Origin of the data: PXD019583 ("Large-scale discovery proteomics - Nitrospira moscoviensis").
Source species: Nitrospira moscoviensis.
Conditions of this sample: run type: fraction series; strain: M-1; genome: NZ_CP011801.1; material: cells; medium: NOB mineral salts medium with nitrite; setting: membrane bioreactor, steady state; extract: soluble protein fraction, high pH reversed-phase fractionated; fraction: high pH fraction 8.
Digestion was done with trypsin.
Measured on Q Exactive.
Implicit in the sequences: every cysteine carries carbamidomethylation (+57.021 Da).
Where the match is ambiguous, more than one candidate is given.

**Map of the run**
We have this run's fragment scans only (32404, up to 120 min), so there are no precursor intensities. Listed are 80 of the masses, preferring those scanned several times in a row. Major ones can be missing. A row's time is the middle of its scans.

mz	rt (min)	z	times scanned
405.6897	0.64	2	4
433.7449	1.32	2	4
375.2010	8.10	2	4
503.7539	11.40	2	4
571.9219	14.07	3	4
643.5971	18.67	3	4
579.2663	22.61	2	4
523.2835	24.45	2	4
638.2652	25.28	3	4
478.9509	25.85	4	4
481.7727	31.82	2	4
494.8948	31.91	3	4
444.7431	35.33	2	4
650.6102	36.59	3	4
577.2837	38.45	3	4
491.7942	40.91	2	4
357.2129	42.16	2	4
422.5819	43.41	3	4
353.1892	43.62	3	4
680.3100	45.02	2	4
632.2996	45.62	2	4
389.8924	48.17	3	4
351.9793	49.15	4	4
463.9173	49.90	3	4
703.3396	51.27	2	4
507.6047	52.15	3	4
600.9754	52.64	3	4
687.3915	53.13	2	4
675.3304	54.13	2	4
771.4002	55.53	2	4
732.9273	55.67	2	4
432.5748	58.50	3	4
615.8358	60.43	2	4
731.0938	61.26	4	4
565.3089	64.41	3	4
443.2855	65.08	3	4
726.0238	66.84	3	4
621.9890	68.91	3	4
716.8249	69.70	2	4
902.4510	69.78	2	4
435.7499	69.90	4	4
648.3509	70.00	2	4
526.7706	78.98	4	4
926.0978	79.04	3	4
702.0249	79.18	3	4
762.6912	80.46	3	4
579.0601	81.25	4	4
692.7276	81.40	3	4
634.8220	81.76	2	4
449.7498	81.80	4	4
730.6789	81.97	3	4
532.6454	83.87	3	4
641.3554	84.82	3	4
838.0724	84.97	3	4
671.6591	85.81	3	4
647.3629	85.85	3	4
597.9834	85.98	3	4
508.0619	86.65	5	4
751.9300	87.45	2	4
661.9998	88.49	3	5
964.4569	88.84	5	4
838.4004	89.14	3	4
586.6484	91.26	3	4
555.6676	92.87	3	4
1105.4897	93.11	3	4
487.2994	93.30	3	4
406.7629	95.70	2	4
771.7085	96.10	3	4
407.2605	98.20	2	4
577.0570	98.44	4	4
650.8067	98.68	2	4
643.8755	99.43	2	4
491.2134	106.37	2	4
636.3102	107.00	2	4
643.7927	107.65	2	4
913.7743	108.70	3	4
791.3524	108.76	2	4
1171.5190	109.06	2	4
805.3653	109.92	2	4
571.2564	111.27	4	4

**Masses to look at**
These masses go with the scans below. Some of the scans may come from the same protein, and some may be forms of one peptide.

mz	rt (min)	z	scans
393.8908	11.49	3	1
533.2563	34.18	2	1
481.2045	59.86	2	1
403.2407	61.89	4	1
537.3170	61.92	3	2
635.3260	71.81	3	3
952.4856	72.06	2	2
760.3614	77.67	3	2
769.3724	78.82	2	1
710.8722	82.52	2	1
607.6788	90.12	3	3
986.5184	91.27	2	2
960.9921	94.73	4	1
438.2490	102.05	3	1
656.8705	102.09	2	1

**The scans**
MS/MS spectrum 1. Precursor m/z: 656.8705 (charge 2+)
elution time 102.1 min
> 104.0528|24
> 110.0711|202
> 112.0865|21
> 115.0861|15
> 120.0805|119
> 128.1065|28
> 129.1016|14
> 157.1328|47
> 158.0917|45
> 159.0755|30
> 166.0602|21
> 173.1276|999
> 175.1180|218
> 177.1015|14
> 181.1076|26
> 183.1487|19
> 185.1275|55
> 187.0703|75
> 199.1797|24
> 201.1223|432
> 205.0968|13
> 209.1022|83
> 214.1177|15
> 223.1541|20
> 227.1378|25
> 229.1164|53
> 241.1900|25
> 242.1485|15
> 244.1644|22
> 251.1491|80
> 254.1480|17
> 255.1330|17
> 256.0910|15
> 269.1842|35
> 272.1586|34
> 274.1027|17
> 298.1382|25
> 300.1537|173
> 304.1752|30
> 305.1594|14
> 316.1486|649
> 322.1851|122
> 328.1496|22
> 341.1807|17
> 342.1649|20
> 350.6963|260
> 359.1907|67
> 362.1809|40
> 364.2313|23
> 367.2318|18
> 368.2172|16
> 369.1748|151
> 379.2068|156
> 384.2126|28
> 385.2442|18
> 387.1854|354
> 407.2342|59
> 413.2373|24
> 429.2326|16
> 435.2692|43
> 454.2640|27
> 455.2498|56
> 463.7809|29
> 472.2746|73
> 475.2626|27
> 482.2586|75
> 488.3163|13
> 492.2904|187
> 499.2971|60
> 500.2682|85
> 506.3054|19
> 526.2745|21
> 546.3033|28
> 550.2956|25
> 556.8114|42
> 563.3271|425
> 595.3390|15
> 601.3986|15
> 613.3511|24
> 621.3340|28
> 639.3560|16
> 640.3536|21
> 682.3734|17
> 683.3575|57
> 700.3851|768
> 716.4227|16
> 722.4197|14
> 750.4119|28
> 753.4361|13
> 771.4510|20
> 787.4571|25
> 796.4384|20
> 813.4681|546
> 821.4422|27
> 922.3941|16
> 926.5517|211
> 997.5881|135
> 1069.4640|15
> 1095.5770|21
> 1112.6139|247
Candidate: SLDALLHALGFR (prob. 0.99)
Peak labels:
y1: 175.1180
y2: 322.1851
y3: 379.2068
y4: 492.2904
y5: 563.3271
y6: 700.3851
y6²⁺: 350.6963
y7: 813.4681
y7²⁺: 407.2342
y8: 926.5517
y8²⁺: 463.7809
y9: 997.5881
y9²⁺: 499.2971
y10: 1112.6139
y10²⁺: 556.8114
b2: 201.1223
b3: 316.1486
b4: 387.1854
b5: 500.2682
b6: 613.3511
b7: 750.4119
b8: 821.4422
y1-NH3: 158.0917
y2-H2O: 304.1752
y2-NH3: 305.1594
y3-NH3: 362.1809
y4-NH3: 475.2626
y5-NH3: 546.3033
y6-NH3: 683.3575
y7-NH3: 796.4384
b3-H2O: 298.1382
b4-H2O: 369.1748
b5-H2O: 482.2586
b6-H2O: 595.3390
a2: 173.1276
a4: 359.1907
a5: 472.2746
a7: 722.4197
int AL-CO: 157.1328
int DA-CO: 159.0755
int GF-CO: 177.1015
int HA-CO: 181.1076
int AL: 185.1275
int DA: 187.0703
int GF: 205.0968
int HA: 209.1022
int LH-CO: 223.1541
int LD: 229.1164
int ALG: 242.1485
int LH: 251.1491
int LDA: 300.1537
int LLH: 364.2313
int LDAL: 413.2373
int ALLH: 435.2692
imm(H): 110.0711
imm(R-NH3): 112.0865
imm(F): 120.0805

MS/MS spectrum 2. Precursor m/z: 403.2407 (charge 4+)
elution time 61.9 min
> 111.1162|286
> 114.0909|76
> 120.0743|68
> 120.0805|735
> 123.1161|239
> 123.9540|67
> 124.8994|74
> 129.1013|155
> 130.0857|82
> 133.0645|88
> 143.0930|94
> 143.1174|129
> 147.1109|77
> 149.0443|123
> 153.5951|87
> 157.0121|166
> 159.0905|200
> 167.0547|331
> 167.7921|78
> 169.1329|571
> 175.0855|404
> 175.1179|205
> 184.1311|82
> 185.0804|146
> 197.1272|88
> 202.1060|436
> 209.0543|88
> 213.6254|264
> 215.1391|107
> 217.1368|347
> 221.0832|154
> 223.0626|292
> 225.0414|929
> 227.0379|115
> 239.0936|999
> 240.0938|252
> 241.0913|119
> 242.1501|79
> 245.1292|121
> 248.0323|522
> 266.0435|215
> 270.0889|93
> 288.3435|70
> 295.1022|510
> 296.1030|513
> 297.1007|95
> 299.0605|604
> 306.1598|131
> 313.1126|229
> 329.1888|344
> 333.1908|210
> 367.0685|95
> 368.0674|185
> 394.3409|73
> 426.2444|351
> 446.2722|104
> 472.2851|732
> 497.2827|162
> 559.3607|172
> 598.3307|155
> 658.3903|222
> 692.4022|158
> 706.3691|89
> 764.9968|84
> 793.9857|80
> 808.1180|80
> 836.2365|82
Candidate: KPVVSFIAGITAPPGR (prob. 0.90)
Peak labels:
y1: 175.1179
y3: 329.1888
y4: 426.2444
y4²⁺: 213.6254
y5: 497.2827
y6: 598.3307
b6: 658.3903
imm(F): 120.0805

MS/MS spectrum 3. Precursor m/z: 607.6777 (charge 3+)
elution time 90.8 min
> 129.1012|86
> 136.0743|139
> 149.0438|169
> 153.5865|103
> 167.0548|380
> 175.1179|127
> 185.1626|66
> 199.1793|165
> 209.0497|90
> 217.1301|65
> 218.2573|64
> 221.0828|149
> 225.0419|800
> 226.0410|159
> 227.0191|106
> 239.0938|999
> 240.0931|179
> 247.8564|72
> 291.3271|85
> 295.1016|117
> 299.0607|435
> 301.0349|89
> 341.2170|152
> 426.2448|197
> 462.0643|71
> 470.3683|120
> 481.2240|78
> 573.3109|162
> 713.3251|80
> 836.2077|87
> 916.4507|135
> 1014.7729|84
Candidate: VIQVIGPVVDVEFPPGR (prob. 0.90)
Peak labels:
y1: 175.1179
y4: 426.2448
y5: 573.3109
y8: 916.4507
b3: 341.2170
a2: 185.1626

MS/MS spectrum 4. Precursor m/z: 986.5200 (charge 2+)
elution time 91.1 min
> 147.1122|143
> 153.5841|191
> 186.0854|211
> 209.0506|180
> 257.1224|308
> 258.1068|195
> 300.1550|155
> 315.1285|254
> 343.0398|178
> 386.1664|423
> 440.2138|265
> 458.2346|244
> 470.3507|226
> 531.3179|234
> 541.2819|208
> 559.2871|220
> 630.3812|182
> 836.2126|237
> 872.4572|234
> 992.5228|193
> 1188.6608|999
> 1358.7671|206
Candidate: AGQEVEGIPVFNTVVDAVK (prob. 0.90)
Peak labels:
y1: 147.1122
y5: 531.3179
y6: 630.3812
y11: 1188.6608
y13: 1358.7671
b3: 257.1224
b4: 386.1664
int GQ: 186.0854
int QE: 258.1068
int EGI: 300.1550
int GQE: 315.1285
int PVFNT: 559.2871

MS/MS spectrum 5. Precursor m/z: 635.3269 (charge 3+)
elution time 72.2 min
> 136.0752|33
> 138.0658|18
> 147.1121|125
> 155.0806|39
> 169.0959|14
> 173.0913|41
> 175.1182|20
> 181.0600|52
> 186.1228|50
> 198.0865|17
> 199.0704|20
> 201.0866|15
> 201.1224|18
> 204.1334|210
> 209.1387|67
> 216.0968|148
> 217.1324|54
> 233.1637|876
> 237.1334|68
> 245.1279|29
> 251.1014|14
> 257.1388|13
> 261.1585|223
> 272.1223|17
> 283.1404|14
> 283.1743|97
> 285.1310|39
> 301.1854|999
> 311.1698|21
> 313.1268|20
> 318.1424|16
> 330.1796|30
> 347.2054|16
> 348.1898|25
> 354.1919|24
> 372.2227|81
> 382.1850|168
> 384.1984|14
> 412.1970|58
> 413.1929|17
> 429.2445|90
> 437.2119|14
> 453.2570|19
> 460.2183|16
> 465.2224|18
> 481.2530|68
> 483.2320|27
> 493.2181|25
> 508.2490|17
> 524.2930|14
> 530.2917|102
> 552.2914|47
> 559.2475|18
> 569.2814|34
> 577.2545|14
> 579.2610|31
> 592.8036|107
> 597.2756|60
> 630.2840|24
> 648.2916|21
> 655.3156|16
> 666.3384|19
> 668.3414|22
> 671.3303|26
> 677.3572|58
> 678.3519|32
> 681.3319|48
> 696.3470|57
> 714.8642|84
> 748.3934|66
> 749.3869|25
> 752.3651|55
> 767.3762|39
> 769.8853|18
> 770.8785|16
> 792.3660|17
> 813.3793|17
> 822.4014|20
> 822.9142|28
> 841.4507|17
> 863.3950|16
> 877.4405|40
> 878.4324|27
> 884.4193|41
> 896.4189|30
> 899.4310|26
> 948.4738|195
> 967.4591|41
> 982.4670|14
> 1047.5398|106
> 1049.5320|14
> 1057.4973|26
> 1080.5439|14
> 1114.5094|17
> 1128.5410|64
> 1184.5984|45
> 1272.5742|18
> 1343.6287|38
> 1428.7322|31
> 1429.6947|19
Candidate: FLSQPFHVAEAFTGAPGK (prob. 0.99)
Peak labels:
y1: 147.1121
y2: 204.1334
y3: 301.1854
y4: 372.2227
y5: 429.2445
y6: 530.2917
y7: 677.3572
y8: 748.3934
y9: 877.4405
y10: 948.4738
y11: 1047.5398
y12: 1184.5984
y12²⁺: 592.8036
y13²⁺: 666.3384
y14: 1428.7322
y14²⁺: 714.8642
y16²⁺: 822.4014
b2: 261.1585
b3: 348.1898
y2-H2O: 186.1228
y3-H2O: 283.1743
y6-NH3²⁺: 257.1388
y15-H2O²⁺: 769.8853
b3-H2O: 330.1796
a2: 233.1637
int PG: 155.0806
int AP: 169.0959
int AE-CO: 173.0913
int SQ-H2O: 198.0865
int AE: 201.0866
int LS: 201.1224
int HV-CO: 209.1387
int SQ: 216.0968
int PF-CO: 217.1324
int HV: 237.1334
int PF: 245.1279
int AEA: 272.1223
int GAPG: 283.1404
int FH: 285.1310
int PFH: 382.1850
int FHV: 384.1984
int HVAE: 437.2119
int SQPF: 460.2183
int PFHV: 481.2530
int PFHVA: 552.2914
int PFHVAE: 681.3319

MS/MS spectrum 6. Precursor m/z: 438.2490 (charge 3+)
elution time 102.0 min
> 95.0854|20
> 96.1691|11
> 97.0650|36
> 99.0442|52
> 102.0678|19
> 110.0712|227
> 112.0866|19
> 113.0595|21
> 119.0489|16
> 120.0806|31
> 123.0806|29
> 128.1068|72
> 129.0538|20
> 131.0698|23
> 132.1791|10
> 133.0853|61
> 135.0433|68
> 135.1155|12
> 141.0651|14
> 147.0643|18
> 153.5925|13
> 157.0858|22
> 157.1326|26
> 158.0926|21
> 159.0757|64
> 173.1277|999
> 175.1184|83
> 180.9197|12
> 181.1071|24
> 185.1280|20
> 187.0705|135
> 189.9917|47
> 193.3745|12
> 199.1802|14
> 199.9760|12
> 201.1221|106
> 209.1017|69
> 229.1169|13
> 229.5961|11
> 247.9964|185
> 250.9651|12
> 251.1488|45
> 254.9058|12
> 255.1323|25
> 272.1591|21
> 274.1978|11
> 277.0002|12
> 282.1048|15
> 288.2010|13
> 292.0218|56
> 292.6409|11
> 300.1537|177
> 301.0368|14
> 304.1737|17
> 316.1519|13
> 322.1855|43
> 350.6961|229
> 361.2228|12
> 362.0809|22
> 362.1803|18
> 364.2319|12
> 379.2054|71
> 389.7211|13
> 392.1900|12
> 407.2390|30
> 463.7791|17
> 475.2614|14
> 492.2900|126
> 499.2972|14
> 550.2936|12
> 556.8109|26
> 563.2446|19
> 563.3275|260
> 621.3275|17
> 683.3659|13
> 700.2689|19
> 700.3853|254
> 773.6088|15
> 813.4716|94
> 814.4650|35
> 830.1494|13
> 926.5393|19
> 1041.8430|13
The same neutral mass as scan 1, at another charge and at about the same time. The peaks in common include that scan's y5, y6, y6²⁺, y7, y7²⁺, y8²⁺, y9²⁺ and y10²⁺.
Candidate: SLDALLHALGFR (prob. 0.99)
Peak labels:
y1: 175.1184
y2: 322.1855
y3: 379.2054
y4: 492.2900
y5: 563.3275
y6: 700.3853
y6²⁺: 350.6961
y7: 813.4716
y7²⁺: 407.2390
y8²⁺: 463.7791
y9²⁺: 499.2972
y10²⁺: 556.8109
b2: 201.1221
b3: 316.1519
y1-NH3: 158.0926
y2-H2O: 304.1737
y3-NH3: 362.1803
y4-NH3: 475.2614
a2: 173.1277
int AL-CO: 157.1326
int DA-CO: 159.0757
int HA-CO: 181.1071
int AL: 185.1280
int DA: 187.0705
int HA: 209.1017
int LD: 229.1169
int LH: 251.1488
int LDA: 300.1537
int LLH: 364.2319
imm(H): 110.0712
imm(R-NH3): 112.0866
imm(F): 120.0806

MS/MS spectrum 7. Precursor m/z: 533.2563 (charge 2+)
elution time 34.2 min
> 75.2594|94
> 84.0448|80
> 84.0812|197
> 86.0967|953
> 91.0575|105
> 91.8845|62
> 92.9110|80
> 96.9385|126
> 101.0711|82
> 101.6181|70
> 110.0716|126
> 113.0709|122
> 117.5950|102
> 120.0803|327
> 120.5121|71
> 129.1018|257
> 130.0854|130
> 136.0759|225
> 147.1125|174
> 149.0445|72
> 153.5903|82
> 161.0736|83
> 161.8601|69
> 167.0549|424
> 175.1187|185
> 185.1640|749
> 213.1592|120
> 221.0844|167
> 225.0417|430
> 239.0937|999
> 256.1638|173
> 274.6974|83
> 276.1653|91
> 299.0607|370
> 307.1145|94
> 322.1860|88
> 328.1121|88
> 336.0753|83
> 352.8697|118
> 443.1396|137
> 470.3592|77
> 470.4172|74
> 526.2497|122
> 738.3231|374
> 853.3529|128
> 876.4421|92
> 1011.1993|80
Candidate: VIDPDDYTK (prob. 0.99)
Peak labels:
y1: 147.1125
y4: 526.2497
y6: 738.3231
y7: 853.3529
b2: 213.1592
y1-H2O: 129.1018
y1-NH3: 130.0854
a2: 185.1640
int DPD: 328.1121
int DPDD: 443.1396
imm(K-NH3): 84.0812
imm(L/I): 86.0967
imm(Y): 136.0759

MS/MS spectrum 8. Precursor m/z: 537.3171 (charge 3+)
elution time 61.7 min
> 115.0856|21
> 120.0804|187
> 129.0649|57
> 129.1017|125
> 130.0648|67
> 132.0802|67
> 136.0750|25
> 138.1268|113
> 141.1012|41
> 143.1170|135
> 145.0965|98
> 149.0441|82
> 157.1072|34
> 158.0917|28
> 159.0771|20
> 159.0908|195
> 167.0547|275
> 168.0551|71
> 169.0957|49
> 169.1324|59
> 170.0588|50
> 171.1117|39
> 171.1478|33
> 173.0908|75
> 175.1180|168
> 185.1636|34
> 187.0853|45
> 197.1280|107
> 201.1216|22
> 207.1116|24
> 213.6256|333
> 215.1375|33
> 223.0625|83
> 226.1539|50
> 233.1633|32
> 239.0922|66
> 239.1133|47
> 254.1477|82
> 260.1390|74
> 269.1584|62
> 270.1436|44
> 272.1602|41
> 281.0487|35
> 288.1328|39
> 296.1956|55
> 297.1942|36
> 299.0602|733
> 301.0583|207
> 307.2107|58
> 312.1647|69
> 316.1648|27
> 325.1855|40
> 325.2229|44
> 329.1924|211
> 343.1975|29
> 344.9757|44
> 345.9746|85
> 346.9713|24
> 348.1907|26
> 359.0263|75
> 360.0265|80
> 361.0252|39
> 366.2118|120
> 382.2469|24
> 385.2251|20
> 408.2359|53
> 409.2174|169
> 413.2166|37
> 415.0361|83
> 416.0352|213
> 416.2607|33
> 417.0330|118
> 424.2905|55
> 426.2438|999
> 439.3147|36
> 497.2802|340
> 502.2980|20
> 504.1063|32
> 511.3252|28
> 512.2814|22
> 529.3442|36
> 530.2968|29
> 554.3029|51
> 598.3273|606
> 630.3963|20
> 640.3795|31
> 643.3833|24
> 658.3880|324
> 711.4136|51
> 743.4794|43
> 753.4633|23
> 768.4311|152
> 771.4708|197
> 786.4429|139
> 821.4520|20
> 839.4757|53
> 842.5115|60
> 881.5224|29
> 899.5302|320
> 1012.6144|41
The same neutral mass as scan 2, in a different charge state and at about the same time. The peaks in common include that scan's b6, y1, y3, y4, y4²⁺, y5 and y6.
Candidate: KPVVSFIAGITAPPGR (prob. 0.99)
Peak labels:
y1: 175.1180
y3: 329.1924
y4: 426.2438
y4²⁺: 213.6256
y5: 497.2802
y6: 598.3273
y7: 711.4136
y8: 768.4311
y9: 839.4757
b2: 226.1539
b3: 325.2229
b4: 424.2905
b5: 511.3252
b6: 658.3880
b7: 771.4708
b8: 842.5115
b9: 899.5302
b10: 1012.6144
y1-H2O: 157.1072
y1-NH3: 158.0917
y3-NH3: 312.1647
y4-H2O: 408.2359
y4-NH3: 409.2174
y9-H2O: 821.4520
b3-H2O: 307.2107
b6-H2O: 640.3795
b7-H2O: 753.4633
b9-H2O: 881.5224
a6: 630.3963
a7: 743.4794
int AG: 129.0649
int AP-CO: 141.1012
int GI-CO: 143.1170
int TA-CO: 145.0965
int AP: 169.0957
int PV-CO: 169.1324
int GI: 171.1117
int TA: 173.0908
int PV: 197.1280
int IT: 215.1375
int GIT-H2O: 254.1477
int TAP: 270.1436
int GIT: 272.1602
int PVV: 296.1956
int AGIT: 343.1975
int SFI: 348.1907
int PVVSF: 530.2968
imm(F): 120.0804

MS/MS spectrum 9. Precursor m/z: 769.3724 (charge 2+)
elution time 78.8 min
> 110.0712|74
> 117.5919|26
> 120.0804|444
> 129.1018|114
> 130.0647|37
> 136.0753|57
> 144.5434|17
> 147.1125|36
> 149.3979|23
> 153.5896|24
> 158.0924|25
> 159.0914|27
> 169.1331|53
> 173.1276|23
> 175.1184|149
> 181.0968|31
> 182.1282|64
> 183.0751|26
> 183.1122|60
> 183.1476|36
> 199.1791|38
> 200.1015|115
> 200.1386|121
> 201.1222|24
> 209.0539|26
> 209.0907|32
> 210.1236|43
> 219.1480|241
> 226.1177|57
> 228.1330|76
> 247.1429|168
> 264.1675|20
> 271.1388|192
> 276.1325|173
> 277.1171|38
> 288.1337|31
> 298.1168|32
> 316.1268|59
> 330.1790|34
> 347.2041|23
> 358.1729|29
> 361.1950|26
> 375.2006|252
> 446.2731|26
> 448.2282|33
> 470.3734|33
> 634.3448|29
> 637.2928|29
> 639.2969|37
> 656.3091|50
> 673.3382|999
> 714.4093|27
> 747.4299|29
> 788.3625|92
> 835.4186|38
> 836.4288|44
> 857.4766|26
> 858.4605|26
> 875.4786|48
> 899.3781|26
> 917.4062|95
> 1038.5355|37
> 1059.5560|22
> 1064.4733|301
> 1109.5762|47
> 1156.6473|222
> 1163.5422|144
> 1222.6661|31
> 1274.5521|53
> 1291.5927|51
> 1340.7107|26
Candidate: VFQVFEDPQSWR (prob. 0.99)
Peak labels:
y1: 175.1184
y2: 361.1950
y3: 448.2282
y5: 673.3382
y6: 788.3625
y7: 917.4062
y8: 1064.4733
y9: 1163.5422
y10: 1291.5927
b2: 247.1429
b3: 375.2006
y1-NH3: 158.0924
y5-NH3: 656.3091
y10-H2O²⁺: 637.2928
b3-NH3: 358.1729
a2: 219.1480
a3: 347.2041
int QV-CO: 200.1386
int PQ: 226.1177
int QV: 228.1330
int FQ: 276.1325
int FE: 277.1171
imm(F): 120.0804
imm(W): 159.0914

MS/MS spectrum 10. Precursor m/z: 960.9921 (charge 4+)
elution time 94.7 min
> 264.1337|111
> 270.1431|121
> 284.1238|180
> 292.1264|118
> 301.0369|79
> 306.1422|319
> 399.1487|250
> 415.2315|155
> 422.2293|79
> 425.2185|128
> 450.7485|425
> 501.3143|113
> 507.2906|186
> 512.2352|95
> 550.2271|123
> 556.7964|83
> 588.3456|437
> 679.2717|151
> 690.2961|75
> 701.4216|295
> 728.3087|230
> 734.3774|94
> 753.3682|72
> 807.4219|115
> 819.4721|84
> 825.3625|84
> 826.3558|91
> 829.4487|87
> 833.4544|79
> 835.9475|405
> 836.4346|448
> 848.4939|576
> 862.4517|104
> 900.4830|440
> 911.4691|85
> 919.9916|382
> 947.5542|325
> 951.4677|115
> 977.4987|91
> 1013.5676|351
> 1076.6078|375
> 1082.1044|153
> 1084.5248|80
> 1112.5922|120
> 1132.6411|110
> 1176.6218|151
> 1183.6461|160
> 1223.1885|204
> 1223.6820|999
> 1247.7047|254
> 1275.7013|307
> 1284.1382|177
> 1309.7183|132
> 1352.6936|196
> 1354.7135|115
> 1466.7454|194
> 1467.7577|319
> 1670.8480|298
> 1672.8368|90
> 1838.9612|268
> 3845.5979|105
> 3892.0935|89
Candidate: RGSITSVQAIYVPADDLTDPAPATAFAHLDATTVLSR (prob. 0.90)
Peak labels:
y8: 862.4517
y10: 1112.5922
y10²⁺: 556.7964
y11: 1183.6461
y16: 1670.8480
y16²⁺: 835.9475
y18: 1838.9612
y18²⁺: 919.9916
y19²⁺: 977.4987
b8: 829.4487
b8²⁺: 415.2315
b9: 900.4830
b9²⁺: 450.7485
b10: 1013.5676
b10²⁺: 507.2906
b11: 1176.6218
b12: 1275.7013
y18-NH3²⁺: 911.4691
b13-H2O: 1354.7135
a12: 1247.7047
int PAT: 270.1431
int PAD: 284.1238
int PADD: 399.1487
int PADDL: 512.2352

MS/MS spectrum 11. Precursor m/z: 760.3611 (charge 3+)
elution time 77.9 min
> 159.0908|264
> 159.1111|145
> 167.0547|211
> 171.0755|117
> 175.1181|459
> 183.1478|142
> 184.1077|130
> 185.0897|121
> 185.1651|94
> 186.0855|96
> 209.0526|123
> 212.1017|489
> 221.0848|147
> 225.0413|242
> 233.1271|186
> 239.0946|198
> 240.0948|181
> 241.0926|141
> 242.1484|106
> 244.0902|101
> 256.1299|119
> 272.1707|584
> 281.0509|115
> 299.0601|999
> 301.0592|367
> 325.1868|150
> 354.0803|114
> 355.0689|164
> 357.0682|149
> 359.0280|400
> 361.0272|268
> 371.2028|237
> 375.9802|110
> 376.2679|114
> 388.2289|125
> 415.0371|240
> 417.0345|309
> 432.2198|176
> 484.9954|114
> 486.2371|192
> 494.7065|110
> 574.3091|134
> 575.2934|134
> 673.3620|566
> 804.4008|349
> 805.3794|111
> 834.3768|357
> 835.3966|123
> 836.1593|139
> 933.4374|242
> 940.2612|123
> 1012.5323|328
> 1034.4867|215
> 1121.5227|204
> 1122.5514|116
Candidate: MPSAVGYQPNLSTEMGALQER (prob. 0.90)
Peak labels:
y1: 175.1181
y3: 432.2198
y6: 673.3620
y7: 804.4008
y8: 933.4374
y9: 1034.4867
y10: 1121.5227
b5: 486.2371
b8: 834.3768
int GAL: 242.1484
int PSA: 256.1299
int PNL: 325.1868

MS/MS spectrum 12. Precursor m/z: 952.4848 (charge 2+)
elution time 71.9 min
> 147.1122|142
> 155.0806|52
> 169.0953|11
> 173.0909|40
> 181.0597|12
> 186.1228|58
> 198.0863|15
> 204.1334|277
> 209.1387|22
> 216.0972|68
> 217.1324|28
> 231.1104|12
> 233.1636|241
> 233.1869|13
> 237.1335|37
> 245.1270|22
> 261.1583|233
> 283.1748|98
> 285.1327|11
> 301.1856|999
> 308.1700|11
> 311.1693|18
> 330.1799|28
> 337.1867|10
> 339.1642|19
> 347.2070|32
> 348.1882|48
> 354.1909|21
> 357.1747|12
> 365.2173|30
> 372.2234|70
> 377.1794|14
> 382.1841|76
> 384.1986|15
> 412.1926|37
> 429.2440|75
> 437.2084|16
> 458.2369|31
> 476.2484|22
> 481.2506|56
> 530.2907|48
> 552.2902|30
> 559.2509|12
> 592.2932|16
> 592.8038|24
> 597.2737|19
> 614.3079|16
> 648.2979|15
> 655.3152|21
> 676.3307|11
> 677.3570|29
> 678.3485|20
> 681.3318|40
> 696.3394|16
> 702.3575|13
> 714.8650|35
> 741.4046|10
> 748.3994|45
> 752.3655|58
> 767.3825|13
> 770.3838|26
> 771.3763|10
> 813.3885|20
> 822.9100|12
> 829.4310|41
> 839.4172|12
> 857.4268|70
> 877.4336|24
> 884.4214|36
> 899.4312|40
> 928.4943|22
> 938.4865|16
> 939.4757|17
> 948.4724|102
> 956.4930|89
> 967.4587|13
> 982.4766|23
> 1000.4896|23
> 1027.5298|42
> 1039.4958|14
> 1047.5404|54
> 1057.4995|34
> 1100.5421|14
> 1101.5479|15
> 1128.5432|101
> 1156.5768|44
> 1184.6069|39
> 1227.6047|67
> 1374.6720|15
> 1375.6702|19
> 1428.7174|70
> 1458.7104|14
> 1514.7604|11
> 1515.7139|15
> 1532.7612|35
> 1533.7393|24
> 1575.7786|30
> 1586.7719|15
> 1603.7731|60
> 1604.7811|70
Same neutral mass as scan 5, at another charge and at about the same time. The peaks in common include that scan's y8, y9, y10, y11, y12, y12²⁺, y14 and y14²⁺.
Candidate: FLSQPFHVAEAFTGAPGK (prob. 0.99)
Peak labels:
y1: 147.1122
y2: 204.1334
y3: 301.1856
y4: 372.2234
y5: 429.2440
y6: 530.2907
y7: 677.3570
y8: 748.3994
y9: 877.4336
y10: 948.4724
y11: 1047.5404
y12: 1184.6069
y12²⁺: 592.8038
y14: 1428.7174
y14²⁺: 714.8650
b2: 261.1583
b3: 348.1882
b4: 476.2484
b7: 857.4268
b8: 956.4930
b9: 1027.5298
b10: 1156.5768
b11: 1227.6047
b11²⁺: 614.3079
b12: 1374.6720
b14: 1532.7612
b15: 1603.7731
y2-H2O: 186.1228
y3-H2O: 283.1748
y15-NH3²⁺: 770.3838
b3-H2O: 330.1799
b4-H2O: 458.2369
b6-H2O: 702.3575
b7-H2O: 839.4172
b8-H2O: 938.4865
b8-NH3: 939.4757
b13-NH3: 1458.7104
b14-NH3: 1515.7139
b15-NH3: 1586.7719
a2: 233.1636
a7: 829.4310
a8: 928.4943
a15: 1575.7786
int PG: 155.0806
int AP: 169.0953
int SQ-H2O: 198.0863
int HV-CO: 209.1387
int SQ: 216.0972
int PF-CO: 217.1324
int HV: 237.1335
int PF: 245.1270
int FH: 285.1327
int HVA: 308.1700
int AFTG: 377.1794
int PFH: 382.1841
int FHV: 384.1986
int PFHV: 481.2506
int PFHVA: 552.2902
int PFHVAE: 681.3318
b12 isotope: 1375.6702
b15 isotope: 1604.7811

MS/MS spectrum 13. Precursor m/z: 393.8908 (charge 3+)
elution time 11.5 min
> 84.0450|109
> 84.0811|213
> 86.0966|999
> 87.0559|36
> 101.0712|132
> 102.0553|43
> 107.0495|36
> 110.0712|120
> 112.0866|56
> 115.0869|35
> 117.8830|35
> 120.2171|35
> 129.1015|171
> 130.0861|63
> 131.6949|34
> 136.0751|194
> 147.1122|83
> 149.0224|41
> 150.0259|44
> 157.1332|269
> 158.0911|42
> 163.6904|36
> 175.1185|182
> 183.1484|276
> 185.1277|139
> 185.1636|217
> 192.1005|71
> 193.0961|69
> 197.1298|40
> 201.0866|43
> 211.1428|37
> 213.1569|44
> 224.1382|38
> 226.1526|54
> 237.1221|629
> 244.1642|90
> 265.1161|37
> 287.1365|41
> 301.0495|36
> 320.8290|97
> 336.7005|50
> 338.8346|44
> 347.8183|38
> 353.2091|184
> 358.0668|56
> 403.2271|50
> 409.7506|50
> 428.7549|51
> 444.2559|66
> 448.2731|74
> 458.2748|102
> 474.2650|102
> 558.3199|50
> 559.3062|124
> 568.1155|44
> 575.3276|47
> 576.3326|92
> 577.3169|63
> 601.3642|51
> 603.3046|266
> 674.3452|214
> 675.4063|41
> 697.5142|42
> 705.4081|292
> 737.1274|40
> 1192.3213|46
Candidate: TYPIHRPAPK (prob. 0.99)
Peak labels:
y1: 147.1122
y2: 244.1642
y6: 705.4081
y6²⁺: 353.2091
y7²⁺: 409.7506
y8²⁺: 458.2748
b2: 265.1161
y1-H2O: 129.1015
y1-NH3: 130.0861
y2-H2O: 226.1526
a2: 237.1221
imm(K-NH3): 84.0811
imm(L/I): 86.0966
imm(H): 110.0712
imm(R-NH3): 112.0866
imm(Y): 136.0751

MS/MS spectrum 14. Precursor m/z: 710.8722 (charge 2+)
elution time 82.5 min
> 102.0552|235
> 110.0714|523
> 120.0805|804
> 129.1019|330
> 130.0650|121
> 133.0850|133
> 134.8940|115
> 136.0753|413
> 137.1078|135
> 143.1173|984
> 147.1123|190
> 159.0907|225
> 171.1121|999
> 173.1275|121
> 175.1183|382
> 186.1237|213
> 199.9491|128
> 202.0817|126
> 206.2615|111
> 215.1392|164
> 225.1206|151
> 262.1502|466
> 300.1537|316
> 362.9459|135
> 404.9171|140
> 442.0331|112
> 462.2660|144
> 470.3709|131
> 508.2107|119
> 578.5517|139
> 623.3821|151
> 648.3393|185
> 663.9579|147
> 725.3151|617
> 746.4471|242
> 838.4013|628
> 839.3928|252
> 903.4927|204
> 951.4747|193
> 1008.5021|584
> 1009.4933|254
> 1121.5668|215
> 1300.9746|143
Candidate: GLELGIISNFDSR (prob. 0.99)
Peak labels:
y1: 175.1183
y2: 262.1502
y6: 725.3151
y7: 838.4013
y8: 951.4747
y9: 1008.5021
b2: 171.1121
b3: 300.1537
a2: 143.1173
int SN: 202.0817
imm(E): 102.0552
imm(F): 120.0805

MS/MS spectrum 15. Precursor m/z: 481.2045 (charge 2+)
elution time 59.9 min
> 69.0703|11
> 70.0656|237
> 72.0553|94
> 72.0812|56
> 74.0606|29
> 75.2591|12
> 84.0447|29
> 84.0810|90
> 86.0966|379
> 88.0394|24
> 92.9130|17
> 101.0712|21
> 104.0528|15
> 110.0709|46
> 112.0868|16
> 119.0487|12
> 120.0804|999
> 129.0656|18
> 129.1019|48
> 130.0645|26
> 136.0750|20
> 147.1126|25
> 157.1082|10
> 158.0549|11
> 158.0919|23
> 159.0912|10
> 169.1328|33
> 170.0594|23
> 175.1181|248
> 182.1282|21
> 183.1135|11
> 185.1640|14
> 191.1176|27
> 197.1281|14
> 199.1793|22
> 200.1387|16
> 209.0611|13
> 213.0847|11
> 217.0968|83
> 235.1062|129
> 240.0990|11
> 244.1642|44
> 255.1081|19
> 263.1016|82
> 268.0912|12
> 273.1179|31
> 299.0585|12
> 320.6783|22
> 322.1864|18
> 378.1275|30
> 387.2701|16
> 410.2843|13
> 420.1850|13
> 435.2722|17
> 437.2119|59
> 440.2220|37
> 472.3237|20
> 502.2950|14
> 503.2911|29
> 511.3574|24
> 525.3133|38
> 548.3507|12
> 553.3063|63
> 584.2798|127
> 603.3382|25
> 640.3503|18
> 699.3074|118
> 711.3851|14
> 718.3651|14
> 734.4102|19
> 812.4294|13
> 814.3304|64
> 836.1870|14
Candidate: FDDFFDR (prob. 0.99)
Peak labels:
y1: 175.1181
y3: 437.2119
y4: 584.2798
y5: 699.3074
y6: 814.3304
b2: 263.1016
b3: 378.1275
y1-H2O: 157.1082
y1-NH3: 158.0919
y2-NH3: 273.1179
y3-NH3: 420.1850
a2: 235.1062
imm(D): 88.0394
imm(R-NH3): 112.0868
imm(F): 120.0804

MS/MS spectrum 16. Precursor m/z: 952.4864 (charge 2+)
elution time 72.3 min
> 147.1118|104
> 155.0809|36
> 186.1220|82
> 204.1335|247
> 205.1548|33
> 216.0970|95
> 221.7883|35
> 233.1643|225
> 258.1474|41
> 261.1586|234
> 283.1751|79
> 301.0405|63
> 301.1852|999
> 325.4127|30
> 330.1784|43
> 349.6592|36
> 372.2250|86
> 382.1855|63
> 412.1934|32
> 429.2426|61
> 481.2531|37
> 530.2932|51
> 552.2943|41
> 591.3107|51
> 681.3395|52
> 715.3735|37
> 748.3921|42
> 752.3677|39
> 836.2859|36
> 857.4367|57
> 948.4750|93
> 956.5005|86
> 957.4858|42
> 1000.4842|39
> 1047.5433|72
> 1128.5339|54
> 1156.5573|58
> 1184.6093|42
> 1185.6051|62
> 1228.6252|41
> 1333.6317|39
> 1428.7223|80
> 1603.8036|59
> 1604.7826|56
The same neutral mass as scan 5, at another charge and at about the same time. Shared peaks include that scan's y4, y5, y6, y8, y10, y11, y12 and y14.
Candidate: FLSQPFHVAEAFTGAPGK (prob. 0.99)
Peak labels:
y1: 147.1118
y2: 204.1335
y3: 301.1852
y4: 372.2250
y5: 429.2426
y6: 530.2932
y8: 748.3921
y10: 948.4750
y11: 1047.5433
y12: 1184.6093
y14: 1428.7223
b2: 261.1586
b7: 857.4367
b8: 956.5005
b10: 1156.5573
b15: 1603.8036
y2-H2O: 186.1220
y3-H2O: 283.1751
b3-H2O: 330.1784
a2: 233.1643
int PG: 155.0809
int SQ: 216.0970
int PFH: 382.1855
int PFHV: 481.2531
int PFHVA: 552.2943

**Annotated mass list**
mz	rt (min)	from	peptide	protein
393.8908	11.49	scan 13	TYPIHRPAPK	atpD
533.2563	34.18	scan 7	VIDPDDYTK	atpD
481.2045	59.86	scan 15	FDDFFDR	Haloacid dehalogenase, subfamily IA (A0A0K2GD49)
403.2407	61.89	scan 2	KPVVSFIAGITAPPGR	sucD
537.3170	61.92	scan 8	KPVVSFIAGITAPPGR	sucD
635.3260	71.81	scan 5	FLSQPFHVAEAFTGAPGK	atpD
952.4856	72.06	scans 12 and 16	FLSQPFHVAEAFTGAPGK	atpD
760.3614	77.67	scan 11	MPSAVGYQPNLSTEMGALQER	atpD
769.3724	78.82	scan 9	VFQVFEDPQSWR	Haloacid dehalogenase, subfamily IA (A0A0K2GD49)
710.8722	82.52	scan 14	GLELGIISNFDSR	Haloacid dehalogenase, subfamily IA (A0A0K2GD49)
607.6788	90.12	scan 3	VIQVIGPVVDVEFPPGR	atpD
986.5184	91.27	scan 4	AGQEVEGIPVFNTVVDAVK	sucD
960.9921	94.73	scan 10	RGSITSVQAIYVPADDLTDPAPATAFAHLDATTVLSR	atpD
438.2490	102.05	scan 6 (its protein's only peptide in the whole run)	SLDALLHALGFR	Addiction module antidote protein (A0A0K2G9T5) (rests on one peptide)
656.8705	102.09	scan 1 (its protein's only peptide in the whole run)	SLDALLHALGFR	Addiction module antidote protein (A0A0K2G9T5) (rests on one peptide)

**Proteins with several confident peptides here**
- Scans 2, 4 and 8: 2 peptides of Succinate--CoA ligase [ADP-forming] subunit alpha (sucD, A0A0K2G850). These scans cover residues 44-62 and 228-243 of its 290 residues.
- Scans 3, 5, 7, 10, 11, 12, 13 and 16: 6 peptides of ATP synthase subunit beta (atpD, A0A0K2G7Z8). These scans cover residues 6-22, 115-124, 207-215, 278-298, 304-340 and 416-433 of its 480 residues.
- Scans 9, 14 and 15: 3 peptides of Haloacid dehalogenase, subfamily IA (NITMOv2_2468, A0A0K2GD49). These scans cover residues 95-113 and 129-141 of its 240 residues.